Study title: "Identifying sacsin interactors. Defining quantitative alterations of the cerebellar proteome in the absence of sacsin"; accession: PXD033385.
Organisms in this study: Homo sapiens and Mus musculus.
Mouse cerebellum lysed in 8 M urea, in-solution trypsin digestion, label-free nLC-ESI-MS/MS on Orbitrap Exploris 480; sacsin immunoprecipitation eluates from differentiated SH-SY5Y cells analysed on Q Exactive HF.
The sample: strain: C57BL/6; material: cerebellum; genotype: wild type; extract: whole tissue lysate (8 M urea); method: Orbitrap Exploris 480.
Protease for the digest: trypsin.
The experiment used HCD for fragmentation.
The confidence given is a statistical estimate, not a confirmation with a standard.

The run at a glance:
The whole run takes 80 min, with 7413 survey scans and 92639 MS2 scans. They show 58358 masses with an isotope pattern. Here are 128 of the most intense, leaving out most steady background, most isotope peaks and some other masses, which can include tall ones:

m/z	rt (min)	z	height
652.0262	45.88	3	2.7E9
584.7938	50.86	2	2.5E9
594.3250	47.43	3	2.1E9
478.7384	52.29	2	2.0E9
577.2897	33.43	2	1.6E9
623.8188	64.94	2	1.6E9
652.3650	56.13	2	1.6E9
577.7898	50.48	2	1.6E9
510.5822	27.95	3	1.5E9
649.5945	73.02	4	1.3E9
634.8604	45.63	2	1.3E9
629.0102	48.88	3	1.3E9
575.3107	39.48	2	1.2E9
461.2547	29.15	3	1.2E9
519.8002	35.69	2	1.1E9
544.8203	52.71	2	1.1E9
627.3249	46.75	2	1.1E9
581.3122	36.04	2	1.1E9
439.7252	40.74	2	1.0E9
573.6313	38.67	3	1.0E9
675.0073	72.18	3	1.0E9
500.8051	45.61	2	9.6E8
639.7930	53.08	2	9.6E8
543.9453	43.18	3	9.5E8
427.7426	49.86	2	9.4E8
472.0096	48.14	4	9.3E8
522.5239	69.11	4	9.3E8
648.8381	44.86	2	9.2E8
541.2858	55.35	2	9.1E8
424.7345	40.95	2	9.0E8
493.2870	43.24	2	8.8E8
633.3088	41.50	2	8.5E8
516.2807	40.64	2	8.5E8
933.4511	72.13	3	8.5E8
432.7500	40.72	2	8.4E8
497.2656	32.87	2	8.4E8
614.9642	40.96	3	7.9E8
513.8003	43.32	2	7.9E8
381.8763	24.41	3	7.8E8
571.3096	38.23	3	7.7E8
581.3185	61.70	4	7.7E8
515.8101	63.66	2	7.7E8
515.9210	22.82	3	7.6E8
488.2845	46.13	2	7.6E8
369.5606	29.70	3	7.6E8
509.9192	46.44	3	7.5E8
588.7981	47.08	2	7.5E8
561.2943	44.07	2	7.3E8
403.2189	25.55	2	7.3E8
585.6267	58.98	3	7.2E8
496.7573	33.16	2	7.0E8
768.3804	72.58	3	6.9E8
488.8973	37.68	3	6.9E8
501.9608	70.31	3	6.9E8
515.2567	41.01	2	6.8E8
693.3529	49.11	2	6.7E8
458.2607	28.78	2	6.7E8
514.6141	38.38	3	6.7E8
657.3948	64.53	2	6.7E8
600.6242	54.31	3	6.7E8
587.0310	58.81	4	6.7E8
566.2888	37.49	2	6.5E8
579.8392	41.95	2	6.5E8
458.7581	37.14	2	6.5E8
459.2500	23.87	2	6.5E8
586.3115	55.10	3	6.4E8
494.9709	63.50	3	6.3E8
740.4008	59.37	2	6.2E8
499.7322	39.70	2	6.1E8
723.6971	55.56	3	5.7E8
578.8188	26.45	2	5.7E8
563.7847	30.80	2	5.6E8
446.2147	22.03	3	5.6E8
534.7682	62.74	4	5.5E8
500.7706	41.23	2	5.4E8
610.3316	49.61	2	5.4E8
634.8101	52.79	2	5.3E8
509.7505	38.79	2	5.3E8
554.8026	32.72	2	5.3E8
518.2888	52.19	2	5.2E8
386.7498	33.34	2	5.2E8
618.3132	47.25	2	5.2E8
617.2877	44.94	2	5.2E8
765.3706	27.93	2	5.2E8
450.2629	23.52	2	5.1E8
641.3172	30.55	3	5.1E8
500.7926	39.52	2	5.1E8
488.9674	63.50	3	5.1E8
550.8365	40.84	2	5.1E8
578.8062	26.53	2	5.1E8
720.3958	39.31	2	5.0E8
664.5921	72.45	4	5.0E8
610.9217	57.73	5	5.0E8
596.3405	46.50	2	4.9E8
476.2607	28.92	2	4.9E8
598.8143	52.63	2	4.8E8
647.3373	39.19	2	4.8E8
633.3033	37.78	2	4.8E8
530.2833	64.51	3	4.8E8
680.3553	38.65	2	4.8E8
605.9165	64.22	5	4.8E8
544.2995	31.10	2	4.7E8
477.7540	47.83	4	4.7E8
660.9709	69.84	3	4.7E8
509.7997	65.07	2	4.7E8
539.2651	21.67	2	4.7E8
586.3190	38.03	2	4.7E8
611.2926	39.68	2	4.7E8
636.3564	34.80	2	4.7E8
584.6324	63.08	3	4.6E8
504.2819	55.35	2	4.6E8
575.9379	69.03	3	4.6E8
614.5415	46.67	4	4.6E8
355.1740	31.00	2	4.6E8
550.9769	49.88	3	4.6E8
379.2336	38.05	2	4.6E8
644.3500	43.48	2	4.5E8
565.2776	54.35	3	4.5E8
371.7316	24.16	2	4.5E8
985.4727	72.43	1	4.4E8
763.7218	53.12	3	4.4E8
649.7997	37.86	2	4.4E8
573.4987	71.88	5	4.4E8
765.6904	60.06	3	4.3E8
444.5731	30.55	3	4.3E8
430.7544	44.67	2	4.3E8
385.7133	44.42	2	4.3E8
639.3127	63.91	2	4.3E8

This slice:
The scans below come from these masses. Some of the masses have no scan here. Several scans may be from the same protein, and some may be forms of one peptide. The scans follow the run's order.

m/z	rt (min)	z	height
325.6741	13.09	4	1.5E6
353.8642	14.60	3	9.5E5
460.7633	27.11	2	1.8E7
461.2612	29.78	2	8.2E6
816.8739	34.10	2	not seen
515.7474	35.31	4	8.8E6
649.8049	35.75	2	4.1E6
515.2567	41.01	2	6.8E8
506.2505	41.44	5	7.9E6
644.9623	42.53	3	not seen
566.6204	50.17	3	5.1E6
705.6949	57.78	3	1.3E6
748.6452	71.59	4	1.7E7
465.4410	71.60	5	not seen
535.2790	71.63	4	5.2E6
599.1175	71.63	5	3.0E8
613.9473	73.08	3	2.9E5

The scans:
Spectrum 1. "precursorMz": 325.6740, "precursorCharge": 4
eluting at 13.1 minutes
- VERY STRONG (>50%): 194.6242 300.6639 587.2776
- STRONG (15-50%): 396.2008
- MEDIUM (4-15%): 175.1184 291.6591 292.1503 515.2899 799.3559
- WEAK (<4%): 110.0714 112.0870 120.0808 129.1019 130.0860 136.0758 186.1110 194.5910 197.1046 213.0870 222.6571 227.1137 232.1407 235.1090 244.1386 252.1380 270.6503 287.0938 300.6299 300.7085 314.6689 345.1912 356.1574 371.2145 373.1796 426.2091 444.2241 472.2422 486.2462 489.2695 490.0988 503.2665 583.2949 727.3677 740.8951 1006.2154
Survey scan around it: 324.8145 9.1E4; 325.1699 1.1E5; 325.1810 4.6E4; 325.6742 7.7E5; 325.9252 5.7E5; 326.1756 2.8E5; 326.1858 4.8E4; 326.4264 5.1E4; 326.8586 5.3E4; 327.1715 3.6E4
Fragment annotation:
175.12: y1
194.62: y3 2+
130.09: y3 3+
503.27: y4
252.14: y4 2+
300.66: y5 2+
396.20: y10 3+
371.21: y3-NH3
186.11: y3-NH3 2+
486.25: y4-NH3
583.29: y5-NH3
291.66: y5-H2O 2+
292.15: y5-NH3 2+
213.09: DP internal
244.14: SR internal
373.18: SRE internal
426.21: PDGR internal
112.09: R-NH3 immonium
Peptide: ISREVDPDGRR 0.99
From: Dynamin-1-like protein (Dnm1l, Q8K1M6)

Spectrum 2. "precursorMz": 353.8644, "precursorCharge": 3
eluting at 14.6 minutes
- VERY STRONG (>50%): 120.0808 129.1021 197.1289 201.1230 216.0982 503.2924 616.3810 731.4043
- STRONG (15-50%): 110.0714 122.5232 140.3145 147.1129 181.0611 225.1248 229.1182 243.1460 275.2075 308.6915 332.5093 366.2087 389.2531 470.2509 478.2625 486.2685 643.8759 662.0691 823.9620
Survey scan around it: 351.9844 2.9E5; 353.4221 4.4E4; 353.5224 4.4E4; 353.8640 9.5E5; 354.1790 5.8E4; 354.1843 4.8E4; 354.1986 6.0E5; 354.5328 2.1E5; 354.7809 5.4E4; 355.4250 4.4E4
Fragment annotation:
147.11: y1
275.21: y2
389.25: y3
503.29: y4
616.38: y5
308.69: y5 2+
731.40: y6
366.21: y6 2+
216.10: b2
129.10: y1-H2O
486.27: y4-NH3
478.26: y8-NH3 2+
201.12: LD-CO internal
229.12: LD internal
243.15: NK internal
Peptide: SQLDINNKK 0.99
From: Dynamin-1-like protein (Dnm1l, Q8K1M6)

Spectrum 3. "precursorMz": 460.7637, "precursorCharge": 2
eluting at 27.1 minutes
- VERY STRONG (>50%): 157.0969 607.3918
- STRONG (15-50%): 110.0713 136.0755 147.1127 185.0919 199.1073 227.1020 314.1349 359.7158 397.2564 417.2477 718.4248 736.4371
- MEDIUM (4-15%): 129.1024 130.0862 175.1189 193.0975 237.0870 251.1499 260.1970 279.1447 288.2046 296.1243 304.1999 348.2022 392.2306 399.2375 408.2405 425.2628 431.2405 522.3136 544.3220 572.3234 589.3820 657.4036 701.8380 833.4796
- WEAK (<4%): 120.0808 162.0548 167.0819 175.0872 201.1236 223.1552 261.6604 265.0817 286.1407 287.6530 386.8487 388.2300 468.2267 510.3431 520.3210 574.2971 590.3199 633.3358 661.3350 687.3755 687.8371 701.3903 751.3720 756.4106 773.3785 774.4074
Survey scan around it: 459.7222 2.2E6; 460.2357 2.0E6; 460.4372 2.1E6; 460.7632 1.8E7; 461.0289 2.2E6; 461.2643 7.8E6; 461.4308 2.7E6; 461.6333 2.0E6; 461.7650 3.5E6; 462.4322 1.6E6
Fragment annotation:
147.11: y1
260.20: y2
397.26: y3
510.34: y4
607.39: y5
304.20: y5 2+
736.44: y6
417.25: y7 2+
185.09: b2
314.13: b3
661.34: b6
774.41: b7
129.10: y1-H2O
130.09: y1-NH3
718.42: y6-H2O
359.72: y6-H2O 2+
408.24: y7-H2O 2+
167.08: b2-H2O
296.12: b3-H2O
756.41: b7-H2O
157.10: a2
286.14: a3
633.34: a6
199.11: PE-CO internal
223.16: IH-CO internal
227.10: PE internal
251.15: IH internal
348.20: PIH internal
574.30: PEPIH internal
110.07: H immonium
Peptide: SPEPIHLK 0.99
From: Dynamin-1-like protein (Dnm1l, Q8K1M6)

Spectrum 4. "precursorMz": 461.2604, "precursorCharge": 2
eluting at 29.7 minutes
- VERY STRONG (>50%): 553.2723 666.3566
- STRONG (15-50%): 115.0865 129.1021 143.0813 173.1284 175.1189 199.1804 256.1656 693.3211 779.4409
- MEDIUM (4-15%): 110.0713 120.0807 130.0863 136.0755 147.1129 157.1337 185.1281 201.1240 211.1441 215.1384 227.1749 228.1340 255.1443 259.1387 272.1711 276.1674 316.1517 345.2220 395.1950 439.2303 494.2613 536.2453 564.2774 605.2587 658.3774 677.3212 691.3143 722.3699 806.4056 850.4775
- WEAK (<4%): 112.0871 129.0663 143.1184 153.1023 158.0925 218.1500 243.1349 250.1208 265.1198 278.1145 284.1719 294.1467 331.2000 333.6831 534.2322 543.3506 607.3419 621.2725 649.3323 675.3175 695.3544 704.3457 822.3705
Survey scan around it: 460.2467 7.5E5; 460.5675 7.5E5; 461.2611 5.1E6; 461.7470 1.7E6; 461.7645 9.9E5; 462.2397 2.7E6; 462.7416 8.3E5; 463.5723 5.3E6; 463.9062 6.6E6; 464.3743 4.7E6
Fragment annotation:
175.12: y1
276.17: y2
439.23: y3
553.27: y4
666.36: y5
333.68: y5 2+
779.44: y6
850.48: y7
143.08: b2
256.17: b3
158.09: y1-NH3
259.14: y2-NH3
536.25: y4-NH3
649.33: y5-NH3
115.09: a2
157.13: AL-CO internal
185.13: AL internal
199.18: LI-CO internal
227.17: LI internal
228.13: IN internal
250.12: NY-CO internal
265.12: YT internal
278.11: NY internal
112.09: R-NH3 immonium
136.08: Y immonium
Peptide: AALINYTR 0.99
From: Calcium-dependent secretion activator 2 (Cadps2, Q8BYR5)
Probable second peptide in the scan: SLDLVTM(+15.99)K/2 at m/z 461.75, with y1 147.11, b2 201.12, y2 294.15, b3 316.15, y3 395.20, y4 494.26, y6 722.37

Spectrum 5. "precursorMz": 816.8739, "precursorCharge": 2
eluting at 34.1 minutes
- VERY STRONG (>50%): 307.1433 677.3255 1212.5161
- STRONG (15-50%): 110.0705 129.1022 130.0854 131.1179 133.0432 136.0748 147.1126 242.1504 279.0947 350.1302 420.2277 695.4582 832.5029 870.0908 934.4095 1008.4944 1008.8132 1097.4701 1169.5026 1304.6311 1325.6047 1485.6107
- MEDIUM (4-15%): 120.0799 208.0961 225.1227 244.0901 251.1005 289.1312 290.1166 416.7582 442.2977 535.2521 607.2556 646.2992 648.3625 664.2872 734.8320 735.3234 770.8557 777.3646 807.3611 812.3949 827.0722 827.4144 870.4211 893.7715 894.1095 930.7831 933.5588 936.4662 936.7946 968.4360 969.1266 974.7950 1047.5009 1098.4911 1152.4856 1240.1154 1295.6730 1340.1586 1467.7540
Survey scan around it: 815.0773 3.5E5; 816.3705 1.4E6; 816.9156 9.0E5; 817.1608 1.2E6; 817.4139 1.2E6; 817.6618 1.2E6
Fragment annotation:
147.11: y1
307.14: y2
420.23: y3
535.25: y4
664.29: y5
1169.50: y9
677.33: y11 2+
734.83: y12 2+
279.09: b2
350.13: b3
968.44: b8
1097.47: b9
1212.52: b10
1325.60: b11
1485.61: b12
129.10: y1-H2O
130.09: y1-NH3
289.13: y2-H2O
290.12: y2-NH3
646.30: y5-H2O
1152.49: y9-NH3
251.10: a2
807.36: p-H2O 2+
133.04: C(cam) immonium
136.07: Y immonium
Peptide: YDAIYRGEEDLC(+57.02)K at M+1 0.99
From: Calcium-dependent secretion activator 2 (Cadps2, Q8BYR5)

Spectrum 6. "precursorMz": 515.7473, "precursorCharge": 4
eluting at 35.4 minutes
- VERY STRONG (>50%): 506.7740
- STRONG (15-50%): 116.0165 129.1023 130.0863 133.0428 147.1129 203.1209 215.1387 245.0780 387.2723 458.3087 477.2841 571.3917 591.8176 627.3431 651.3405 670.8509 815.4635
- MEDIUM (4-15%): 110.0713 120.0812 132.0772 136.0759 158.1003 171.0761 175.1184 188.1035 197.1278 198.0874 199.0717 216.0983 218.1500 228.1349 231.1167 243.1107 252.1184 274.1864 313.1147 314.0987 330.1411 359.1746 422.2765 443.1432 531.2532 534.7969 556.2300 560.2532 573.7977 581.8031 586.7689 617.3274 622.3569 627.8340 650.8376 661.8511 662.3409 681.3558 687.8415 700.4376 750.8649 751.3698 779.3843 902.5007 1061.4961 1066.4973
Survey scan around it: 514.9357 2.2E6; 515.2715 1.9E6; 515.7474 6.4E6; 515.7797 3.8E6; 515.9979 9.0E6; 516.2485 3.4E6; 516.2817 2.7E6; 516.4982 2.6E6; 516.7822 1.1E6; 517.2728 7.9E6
Fragment annotation:
147.11: y1
422.28: y3
477.28: y7 2+
534.80: y8 2+
591.82: y9 2+
627.34: y10 2+
670.85: y11 2+
750.86: y12 2+
779.38: y13 2+
231.12: b2
359.17: b3
560.25: b6
129.10: y1-H2O
130.09: y1-NH3
661.85: y11-H2O 2+
662.34: y11-NH3 2+
203.12: a2
330.14: QSGG internal
120.08: F immonium
133.04: C(cam) immonium
751.37: y12 2+ iso1
Peptide: MVQSGGC(+57.02)SANDFREVFKK 0.99
From: Calcium-dependent secretion activator 2 (Cadps2, Q8BYR5)
Probable second peptide in the scan: QSDELALVR/2 at m/z 515.78, with y1 175.12, b2 216.10, y2 274.19, y3 387.27, y4 458.31, y5 571.39, y6 700.44, y7 815.46, y8 902.50

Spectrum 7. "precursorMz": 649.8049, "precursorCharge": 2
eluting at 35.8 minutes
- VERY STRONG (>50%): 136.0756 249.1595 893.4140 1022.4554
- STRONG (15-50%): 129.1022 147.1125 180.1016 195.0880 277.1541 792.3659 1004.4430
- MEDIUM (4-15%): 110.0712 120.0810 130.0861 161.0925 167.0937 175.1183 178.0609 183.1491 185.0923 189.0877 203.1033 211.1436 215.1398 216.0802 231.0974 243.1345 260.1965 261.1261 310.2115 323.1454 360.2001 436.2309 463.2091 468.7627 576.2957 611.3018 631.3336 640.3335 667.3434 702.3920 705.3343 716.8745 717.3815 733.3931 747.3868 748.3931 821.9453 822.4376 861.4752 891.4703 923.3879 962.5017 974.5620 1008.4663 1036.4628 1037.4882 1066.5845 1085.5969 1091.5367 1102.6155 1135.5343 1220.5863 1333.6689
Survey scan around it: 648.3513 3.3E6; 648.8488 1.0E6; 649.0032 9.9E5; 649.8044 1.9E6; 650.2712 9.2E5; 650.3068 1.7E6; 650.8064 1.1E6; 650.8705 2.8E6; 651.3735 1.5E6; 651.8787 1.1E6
Fragment annotation:
175.12: y1
360.20: y4
463.21: y5
576.30: y6
705.33: y7
792.37: y8
893.41: y9
1022.46: y10
1135.53: y11
277.15: b2
1004.44: y10-H2O
249.16: a2
161.09: TS-CO internal
189.09: TS internal
203.10: ET-CO internal
215.14: IE-CO internal
231.10: ET internal
243.13: IE internal
136.08: Y immonium
Peptide: YIETSELCGGAR 0.99
From: Dynamin-1-like protein (Dnm1l, Q8K1M6)

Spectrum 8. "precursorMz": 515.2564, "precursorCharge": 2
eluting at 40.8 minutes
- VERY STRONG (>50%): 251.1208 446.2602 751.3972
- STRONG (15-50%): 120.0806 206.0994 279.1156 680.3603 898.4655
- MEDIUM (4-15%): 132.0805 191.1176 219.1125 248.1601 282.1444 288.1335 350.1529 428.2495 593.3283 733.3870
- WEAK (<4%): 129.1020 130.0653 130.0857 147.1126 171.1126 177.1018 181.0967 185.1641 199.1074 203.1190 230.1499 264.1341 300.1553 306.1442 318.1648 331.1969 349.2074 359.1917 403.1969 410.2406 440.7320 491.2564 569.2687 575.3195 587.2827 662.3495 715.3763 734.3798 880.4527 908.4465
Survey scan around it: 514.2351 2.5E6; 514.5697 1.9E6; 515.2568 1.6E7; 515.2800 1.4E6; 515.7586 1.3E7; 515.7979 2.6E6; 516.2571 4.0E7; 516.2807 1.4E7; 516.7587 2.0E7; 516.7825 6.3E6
Fragment annotation:
147.11: y1
248.16: y2
349.21: y3
446.26: y4
593.33: y5
680.36: y6
751.40: y7
898.47: y8
279.12: b2
350.15: b3
129.10: y1-H2O
130.09: y1-NH3
230.15: y2-H2O
331.20: y3-H2O
428.25: y4-H2O
575.32: y5-H2O
662.35: y6-H2O
733.39: y7-H2O
880.45: y8-H2O
440.73: y8-H2O 2+
251.12: a2
171.11: PT-CO internal
181.10: PT-H2O internal
191.12: FA-CO internal
199.11: PT internal
219.11: FA internal
282.14: PTT-H2O internal
288.13: FAS-H2O internal
300.16: PTT internal
306.14: FAS internal
403.20: ASFP internal
120.08: F immonium
Peptide: MFASFPTTK 0.99
From: Hemoglobin subunit alpha (Hba, P01942) (or a close relative)

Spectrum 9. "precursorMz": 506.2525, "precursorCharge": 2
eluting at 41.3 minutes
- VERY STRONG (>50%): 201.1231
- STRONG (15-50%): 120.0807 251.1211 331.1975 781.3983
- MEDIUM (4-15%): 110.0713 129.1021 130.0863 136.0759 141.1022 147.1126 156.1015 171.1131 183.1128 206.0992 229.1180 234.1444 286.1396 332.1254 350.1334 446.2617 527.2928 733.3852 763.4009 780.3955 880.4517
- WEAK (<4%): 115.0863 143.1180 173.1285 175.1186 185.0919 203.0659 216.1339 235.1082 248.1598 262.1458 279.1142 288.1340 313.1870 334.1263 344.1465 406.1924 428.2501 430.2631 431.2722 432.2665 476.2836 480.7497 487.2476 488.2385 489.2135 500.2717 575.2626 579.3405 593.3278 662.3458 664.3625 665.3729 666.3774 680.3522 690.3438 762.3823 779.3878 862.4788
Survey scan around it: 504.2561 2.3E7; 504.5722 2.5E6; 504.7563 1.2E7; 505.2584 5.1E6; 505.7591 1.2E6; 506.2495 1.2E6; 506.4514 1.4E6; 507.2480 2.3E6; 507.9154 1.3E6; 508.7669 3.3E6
Fragment annotation: no ion series assigned
Peptide: no reliable match

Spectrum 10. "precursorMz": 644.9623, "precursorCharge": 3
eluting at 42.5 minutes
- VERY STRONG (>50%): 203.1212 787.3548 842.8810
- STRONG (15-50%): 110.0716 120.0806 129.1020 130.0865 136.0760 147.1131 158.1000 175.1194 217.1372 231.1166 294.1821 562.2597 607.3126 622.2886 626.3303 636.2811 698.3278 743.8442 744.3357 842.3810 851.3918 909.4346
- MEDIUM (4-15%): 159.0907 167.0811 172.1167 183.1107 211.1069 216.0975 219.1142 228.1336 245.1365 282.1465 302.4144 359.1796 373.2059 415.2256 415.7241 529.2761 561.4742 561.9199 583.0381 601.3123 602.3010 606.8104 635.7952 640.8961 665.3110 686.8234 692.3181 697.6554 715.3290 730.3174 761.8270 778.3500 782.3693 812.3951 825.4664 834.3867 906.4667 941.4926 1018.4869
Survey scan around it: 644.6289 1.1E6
Fragment annotation:
147.11: y1
294.18: y2
825.47: y6
606.81: y10 2+
686.82: y11 2+
715.33: y12 2+
743.84: y13 2+
787.35: y14 2+
851.39: y15 2+
231.12: b2
359.18: b3
129.10: y1-H2O
130.09: y1-NH3
778.35: y14-H2O 2+
842.38: y15-H2O 2+
842.88: y15-NH3 2+
203.12: a2
216.10: QS internal
228.13: VQ internal
120.08: F immonium
607.31: y10 2+ iso1
Peptide: MVQSGGC(+57.02)SANDFREVFK at M+1 0.99
From: Calcium-dependent secretion activator 2 (Cadps2, Q8BYR5)

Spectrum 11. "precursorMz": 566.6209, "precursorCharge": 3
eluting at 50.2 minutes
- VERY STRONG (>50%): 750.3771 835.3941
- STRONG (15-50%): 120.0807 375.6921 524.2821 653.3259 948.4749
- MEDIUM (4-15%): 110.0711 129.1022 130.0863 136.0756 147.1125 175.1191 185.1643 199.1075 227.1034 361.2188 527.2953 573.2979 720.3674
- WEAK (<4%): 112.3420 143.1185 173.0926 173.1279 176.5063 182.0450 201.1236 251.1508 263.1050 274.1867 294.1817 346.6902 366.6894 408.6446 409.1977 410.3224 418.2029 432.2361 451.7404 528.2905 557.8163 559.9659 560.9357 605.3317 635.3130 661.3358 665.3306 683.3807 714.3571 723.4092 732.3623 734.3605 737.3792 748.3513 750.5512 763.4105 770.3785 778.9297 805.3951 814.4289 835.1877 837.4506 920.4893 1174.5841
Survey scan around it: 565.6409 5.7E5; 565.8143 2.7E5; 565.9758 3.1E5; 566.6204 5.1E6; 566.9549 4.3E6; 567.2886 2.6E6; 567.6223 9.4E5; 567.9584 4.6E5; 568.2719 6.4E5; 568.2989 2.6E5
Fragment annotation:
175.12: y1
274.19: y2
361.22: y3
524.28: y4
653.33: y5
750.38: y6
375.69: y6 2+
432.24: y7 2+
573.30: b5
720.37: b6
835.39: b7
418.20: b7 2+
948.47: b8
635.31: y5-H2O
732.36: y6-H2O
366.69: y6-H2O 2+
409.20: b7-H2O 2+
920.49: a8
199.11: PE-CO internal
227.10: PE internal
120.08: F immonium
136.08: Y immonium
Peptide: STRVEFDLPEYSVR 0.99
From: Sorting nexin-30 (Snx30, Q8CE50)

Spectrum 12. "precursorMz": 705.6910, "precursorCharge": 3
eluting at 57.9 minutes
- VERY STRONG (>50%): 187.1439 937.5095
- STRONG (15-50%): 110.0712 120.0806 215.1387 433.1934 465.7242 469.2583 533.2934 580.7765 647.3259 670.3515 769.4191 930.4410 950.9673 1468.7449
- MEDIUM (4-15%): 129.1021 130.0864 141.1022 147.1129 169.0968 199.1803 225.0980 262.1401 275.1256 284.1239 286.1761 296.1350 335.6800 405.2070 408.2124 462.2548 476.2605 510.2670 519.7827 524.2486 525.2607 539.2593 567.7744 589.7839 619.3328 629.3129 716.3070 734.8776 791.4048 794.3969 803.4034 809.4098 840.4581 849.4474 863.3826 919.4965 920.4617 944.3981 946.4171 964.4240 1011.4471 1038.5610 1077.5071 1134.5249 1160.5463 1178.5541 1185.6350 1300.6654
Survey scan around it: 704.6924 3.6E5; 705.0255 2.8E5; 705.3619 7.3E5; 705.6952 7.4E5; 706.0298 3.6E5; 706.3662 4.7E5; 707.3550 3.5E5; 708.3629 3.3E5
Fragment annotation:
147.11: y1
262.14: y2
462.25: y4
533.29: y5
670.35: y6
335.68: y6 2+
769.42: y7
840.46: y8
937.51: y9
469.26: y9 2+
1038.56: y10
519.78: y10 2+
1185.64: y11
1468.74: y14
734.88: y14 2+
803.40: y15 2+
950.97: y18 2+
215.14: b2
286.18: b3
510.27: b5
647.33: b6
408.21: b8 2+
930.44: b9
465.72: b9 2+
1077.51: b10
539.26: b10 2+
1178.55: b11
589.78: b11 2+
129.10: y1-H2O
130.09: y1-NH3
919.50: y9-H2O
794.40: y15-H2O 2+
629.31: b6-H2O
1160.55: b11-H2O
580.78: b11-H2O 2+
187.14: a2
619.33: a6
141.10: PA-CO internal
169.10: PA internal
225.10: SH internal
275.13: HH internal
284.12: PAD internal
296.14: ASH internal
433.19: ASHH internal
476.26: PAVHA internal
110.07: H immonium
120.08: F immonium
Peptide: TLASHHPADFTPAVHASLDK 0.99
From: Hemoglobin subunit alpha (Hba, P01942) (or a close relative)

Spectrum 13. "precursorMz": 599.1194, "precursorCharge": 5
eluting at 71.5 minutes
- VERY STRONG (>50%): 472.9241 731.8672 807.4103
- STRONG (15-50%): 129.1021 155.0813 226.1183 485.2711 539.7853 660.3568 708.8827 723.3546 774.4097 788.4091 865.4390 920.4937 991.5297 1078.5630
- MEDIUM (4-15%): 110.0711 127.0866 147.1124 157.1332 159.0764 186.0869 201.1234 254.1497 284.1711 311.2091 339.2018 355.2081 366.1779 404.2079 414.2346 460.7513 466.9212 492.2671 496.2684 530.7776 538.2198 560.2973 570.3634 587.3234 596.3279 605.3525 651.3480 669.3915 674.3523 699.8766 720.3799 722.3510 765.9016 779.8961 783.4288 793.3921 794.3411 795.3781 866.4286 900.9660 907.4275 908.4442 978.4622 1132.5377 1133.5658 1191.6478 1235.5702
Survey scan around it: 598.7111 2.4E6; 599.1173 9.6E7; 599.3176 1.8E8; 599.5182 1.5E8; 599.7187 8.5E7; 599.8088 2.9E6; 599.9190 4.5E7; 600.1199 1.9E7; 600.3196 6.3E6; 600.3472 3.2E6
Fragment annotation:
147.11: y1
284.17: y2
355.21: y3
492.27: y4
605.35: y5
720.38: y6
807.41: y7
404.21: y7 2+
920.49: y8
460.75: y8 2+
991.53: y9
496.27: y9 2+
1078.56: y10
539.79: y10 2+
1191.65: y11
596.33: y11 2+
660.36: y13 2+
708.88: y14 2+
472.92: y14 3+
414.23: b4
485.27: b5
669.39: b7
783.43: b8
560.30: b12 2+
674.35: b14 2+
731.87: b15 2+
788.41: b16 2+
865.44: b18 2+
900.97: b19 2+
129.10: y1-H2O
530.78: y10-H2O 2+
587.32: y11-H2O 2+
651.35: y13-H2O 2+
699.88: y14-H2O 2+
723.35: b15-NH3 2+
779.90: b16-NH3 2+
127.09: PG-CO internal
155.08: PG internal
159.08: SA internal
186.09: AN internal
201.12: LS internal
226.12: PGA internal
339.20: LPGA internal
366.18: HLD internal
110.07: H immonium
Peptide: KVADALANAAGHLDDLPGALSALSDLHAHK 0.99
From: a variant or close relative of Hemoglobin subunit alpha (Hba, P01942)

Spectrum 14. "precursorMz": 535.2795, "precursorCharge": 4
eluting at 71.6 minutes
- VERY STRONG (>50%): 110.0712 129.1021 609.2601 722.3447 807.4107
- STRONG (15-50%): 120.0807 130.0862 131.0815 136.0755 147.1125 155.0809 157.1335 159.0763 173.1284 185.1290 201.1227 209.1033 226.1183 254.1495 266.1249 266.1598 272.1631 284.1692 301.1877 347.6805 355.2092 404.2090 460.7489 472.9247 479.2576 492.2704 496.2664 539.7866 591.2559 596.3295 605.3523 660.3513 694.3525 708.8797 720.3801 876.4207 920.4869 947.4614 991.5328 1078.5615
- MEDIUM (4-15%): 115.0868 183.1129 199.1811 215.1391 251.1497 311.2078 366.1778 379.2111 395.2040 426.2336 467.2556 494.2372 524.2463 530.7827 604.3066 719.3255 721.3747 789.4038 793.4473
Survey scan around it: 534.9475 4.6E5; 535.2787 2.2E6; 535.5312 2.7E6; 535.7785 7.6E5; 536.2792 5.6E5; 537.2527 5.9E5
Against scan 13, the neutral mass is about 853.47 Da lighter. The two peak together, so the shorter may have broken off the longer in the ion source. Recurring here: that scan's y9, y9 2+, y10, y10 2+, y11 2+, y13 2+, y14 2+ and y14 3+.
Fragment annotation:
147.11: y1
284.17: y2
355.21: y3
492.27: y4
605.35: y5
720.38: y6
807.41: y7
404.21: y7 2+
920.49: y8
460.75: y8 2+
991.53: y9
496.27: y9 2+
1078.56: y10
539.79: y10 2+
596.33: y11 2+
660.35: y13 2+
708.88: y14 2+
472.92: y14 3+
266.12: b3
379.21: b4
494.24: b5
609.26: b6
722.34: b7
876.42: b9
947.46: b10
530.78: b11 2+
129.10: y1-H2O
130.09: y1-NH3
266.16: y2-H2O
789.40: y7-H2O
395.20: y7-H2O 2+
591.26: b6-H2O
694.35: a7
131.08: SA-CO internal
155.08: PG internal
157.13: AL-CO internal
159.08: SA internal
173.13: LS-CO internal
183.11: LS-H2O internal
185.13: AL internal
201.12: LS internal
209.10: HA internal
226.12: PGA internal
251.15: HL internal
366.18: HLD internal
426.23: PGALS internal
110.07: H immonium
Peptide: AGHLDDLPGALSALSDLHAHK 0.99
From: Hemoglobin subunit alpha (Hba, P01942) (or a close relative)

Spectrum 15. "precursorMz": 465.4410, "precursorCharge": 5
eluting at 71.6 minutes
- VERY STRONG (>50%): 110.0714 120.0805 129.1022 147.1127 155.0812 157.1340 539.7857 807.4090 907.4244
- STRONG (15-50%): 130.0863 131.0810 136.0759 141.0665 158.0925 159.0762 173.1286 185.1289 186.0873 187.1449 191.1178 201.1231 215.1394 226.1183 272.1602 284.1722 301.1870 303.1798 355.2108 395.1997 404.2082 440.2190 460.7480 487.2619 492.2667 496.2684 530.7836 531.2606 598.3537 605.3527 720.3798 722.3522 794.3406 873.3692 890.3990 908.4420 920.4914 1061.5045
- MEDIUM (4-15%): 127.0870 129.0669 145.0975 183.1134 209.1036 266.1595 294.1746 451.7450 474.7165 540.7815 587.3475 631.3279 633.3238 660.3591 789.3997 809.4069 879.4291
Against scan 14, this peptide measures about 185.08 Da heavier. The peaks in common include scan 14's y6, y7, y7 2+, y8, y8 2+, y9 2+, y10 2+ and y13 2+. Shifted by that mass: scan 14's b6 to 794.34 (b8 here), b7 to 907.42 (b9 here), b9 to 1061.50 (b11 here).
Fragment annotation:
147.11: y1
284.17: y2
355.21: y3
492.27: y4
605.35: y5
303.18: y5 2+
720.38: y6
807.41: y7
404.21: y7 2+
920.49: y8
460.75: y8 2+
496.27: y9 2+
539.79: y10 2+
660.36: y13 2+
186.09: b2
794.34: b8
907.42: b9
1061.50: b11
531.26: b11 2+
129.10: y1-H2O
130.09: y1-NH3
266.16: y2-H2O
789.40: y7-H2O
395.20: y7-H2O 2+
451.75: y8-H2O 2+
487.26: y9-H2O 2+
530.78: y10-H2O 2+
890.40: b9-NH3
158.09: a2
879.43: a9
127.09: PG-CO internal
129.07: AG internal
131.08: SA-CO internal
141.07: SA-H2O internal
155.08: PG internal
157.13: AL-CO internal
159.08: SA internal
173.13: LS-CO internal
183.11: LS-H2O internal
185.13: AL internal
201.12: LS internal
209.10: HA internal
226.12: PGA internal
272.16: ALS internal
110.07: H immonium
Peptide: NAAGHLDDLPGALSALSDLHAHK 0.99
From: a variant or close relative of Hemoglobin subunit alpha (Hba, P01942)

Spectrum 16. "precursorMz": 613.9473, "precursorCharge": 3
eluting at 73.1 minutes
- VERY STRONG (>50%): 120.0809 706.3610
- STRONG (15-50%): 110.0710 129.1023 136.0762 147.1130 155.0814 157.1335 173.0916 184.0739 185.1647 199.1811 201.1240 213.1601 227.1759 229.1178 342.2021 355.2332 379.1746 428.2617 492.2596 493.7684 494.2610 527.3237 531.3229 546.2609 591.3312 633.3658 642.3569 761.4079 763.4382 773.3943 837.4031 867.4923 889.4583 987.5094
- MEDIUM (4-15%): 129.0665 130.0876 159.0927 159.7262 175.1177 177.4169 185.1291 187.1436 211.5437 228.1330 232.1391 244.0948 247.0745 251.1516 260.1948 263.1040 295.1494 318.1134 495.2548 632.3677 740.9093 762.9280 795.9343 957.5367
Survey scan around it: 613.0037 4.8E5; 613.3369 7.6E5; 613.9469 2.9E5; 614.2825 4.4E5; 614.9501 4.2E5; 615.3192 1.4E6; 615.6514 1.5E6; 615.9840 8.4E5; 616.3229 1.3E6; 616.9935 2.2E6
Fragment annotation:
175.12: y1
232.14: y2
379.17: y3
492.26: y4
591.33: y5
706.36: y6
837.40: y7
229.12: b2
342.20: b3
428.26: y4-CH4SO
642.36: y6-CH4SO
773.39: y7-CH4SO
201.12: a2
244.09: DAG internal
318.11: MDA internal
Peptide: LDLMDAGTDAMDVLM(+15.99)GR 0.99
From: Dynamin-1-like protein (Dnm1l, Q8K1M6)

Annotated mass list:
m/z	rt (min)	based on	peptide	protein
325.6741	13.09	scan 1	ISREVDPDGRR	Dnm1l
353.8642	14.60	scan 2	SQLDINNKK	Dnm1l
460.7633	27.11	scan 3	SPEPIHLK	Dnm1l
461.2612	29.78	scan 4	AALINYTR	Cadps2
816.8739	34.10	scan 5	YDAIYRGEEDLC(+57.02)K at M+1	Cadps2
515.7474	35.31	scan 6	MVQSGGC(+57.02)SANDFREVFKK	Cadps2
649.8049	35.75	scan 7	YIETSELCGGAR	Dnm1l
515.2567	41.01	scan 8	MFASFPTTK	Hba (or a close relative)
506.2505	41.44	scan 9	unknown	-
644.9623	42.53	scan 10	MVQSGGC(+57.02)SANDFREVFK at M+1	Cadps2
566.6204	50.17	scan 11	STRVEFDLPEYSVR	Snx30
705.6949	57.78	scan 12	TLASHHPADFTPAVHASLDK	Hba (or a close relative)
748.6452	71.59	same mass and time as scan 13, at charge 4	KVADALANAAGHLDDLPGALSALSDLHAHK	a variant or close relative of Hba
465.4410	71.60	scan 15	NAAGHLDDLPGALSALSDLHAHK	a variant or close relative of Hba
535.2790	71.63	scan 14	AGHLDDLPGALSALSDLHAHK	Hba (or a close relative)
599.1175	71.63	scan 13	KVADALANAAGHLDDLPGALSALSDLHAHK	a variant or close relative of Hba
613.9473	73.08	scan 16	LDLMDAGTDAMDVLM(+15.99)GR	Dnm1l

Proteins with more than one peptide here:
- Scans 1, 2, 3, 7 and 16: 5 peptides of Dynamin-1-like protein (Dnm1l, Q8K1M6). These scans cover residues 126-133, 199-209, 217-233, 248-256 and 354-365 of its 736 residues.
- Scans 4, 5, 6 and 10: 4 peptides of Calcium-dependent secretion activator 2 (Cadps2, Q8BYR5). These scans cover residues 165-182, 210-222 and 811-818 of its 1297 residues.
- Scans 8, 12, 13, 14 and 15: 5 peptides of Hemoglobin subunit alpha (Hba, P01942) or of its close relatives.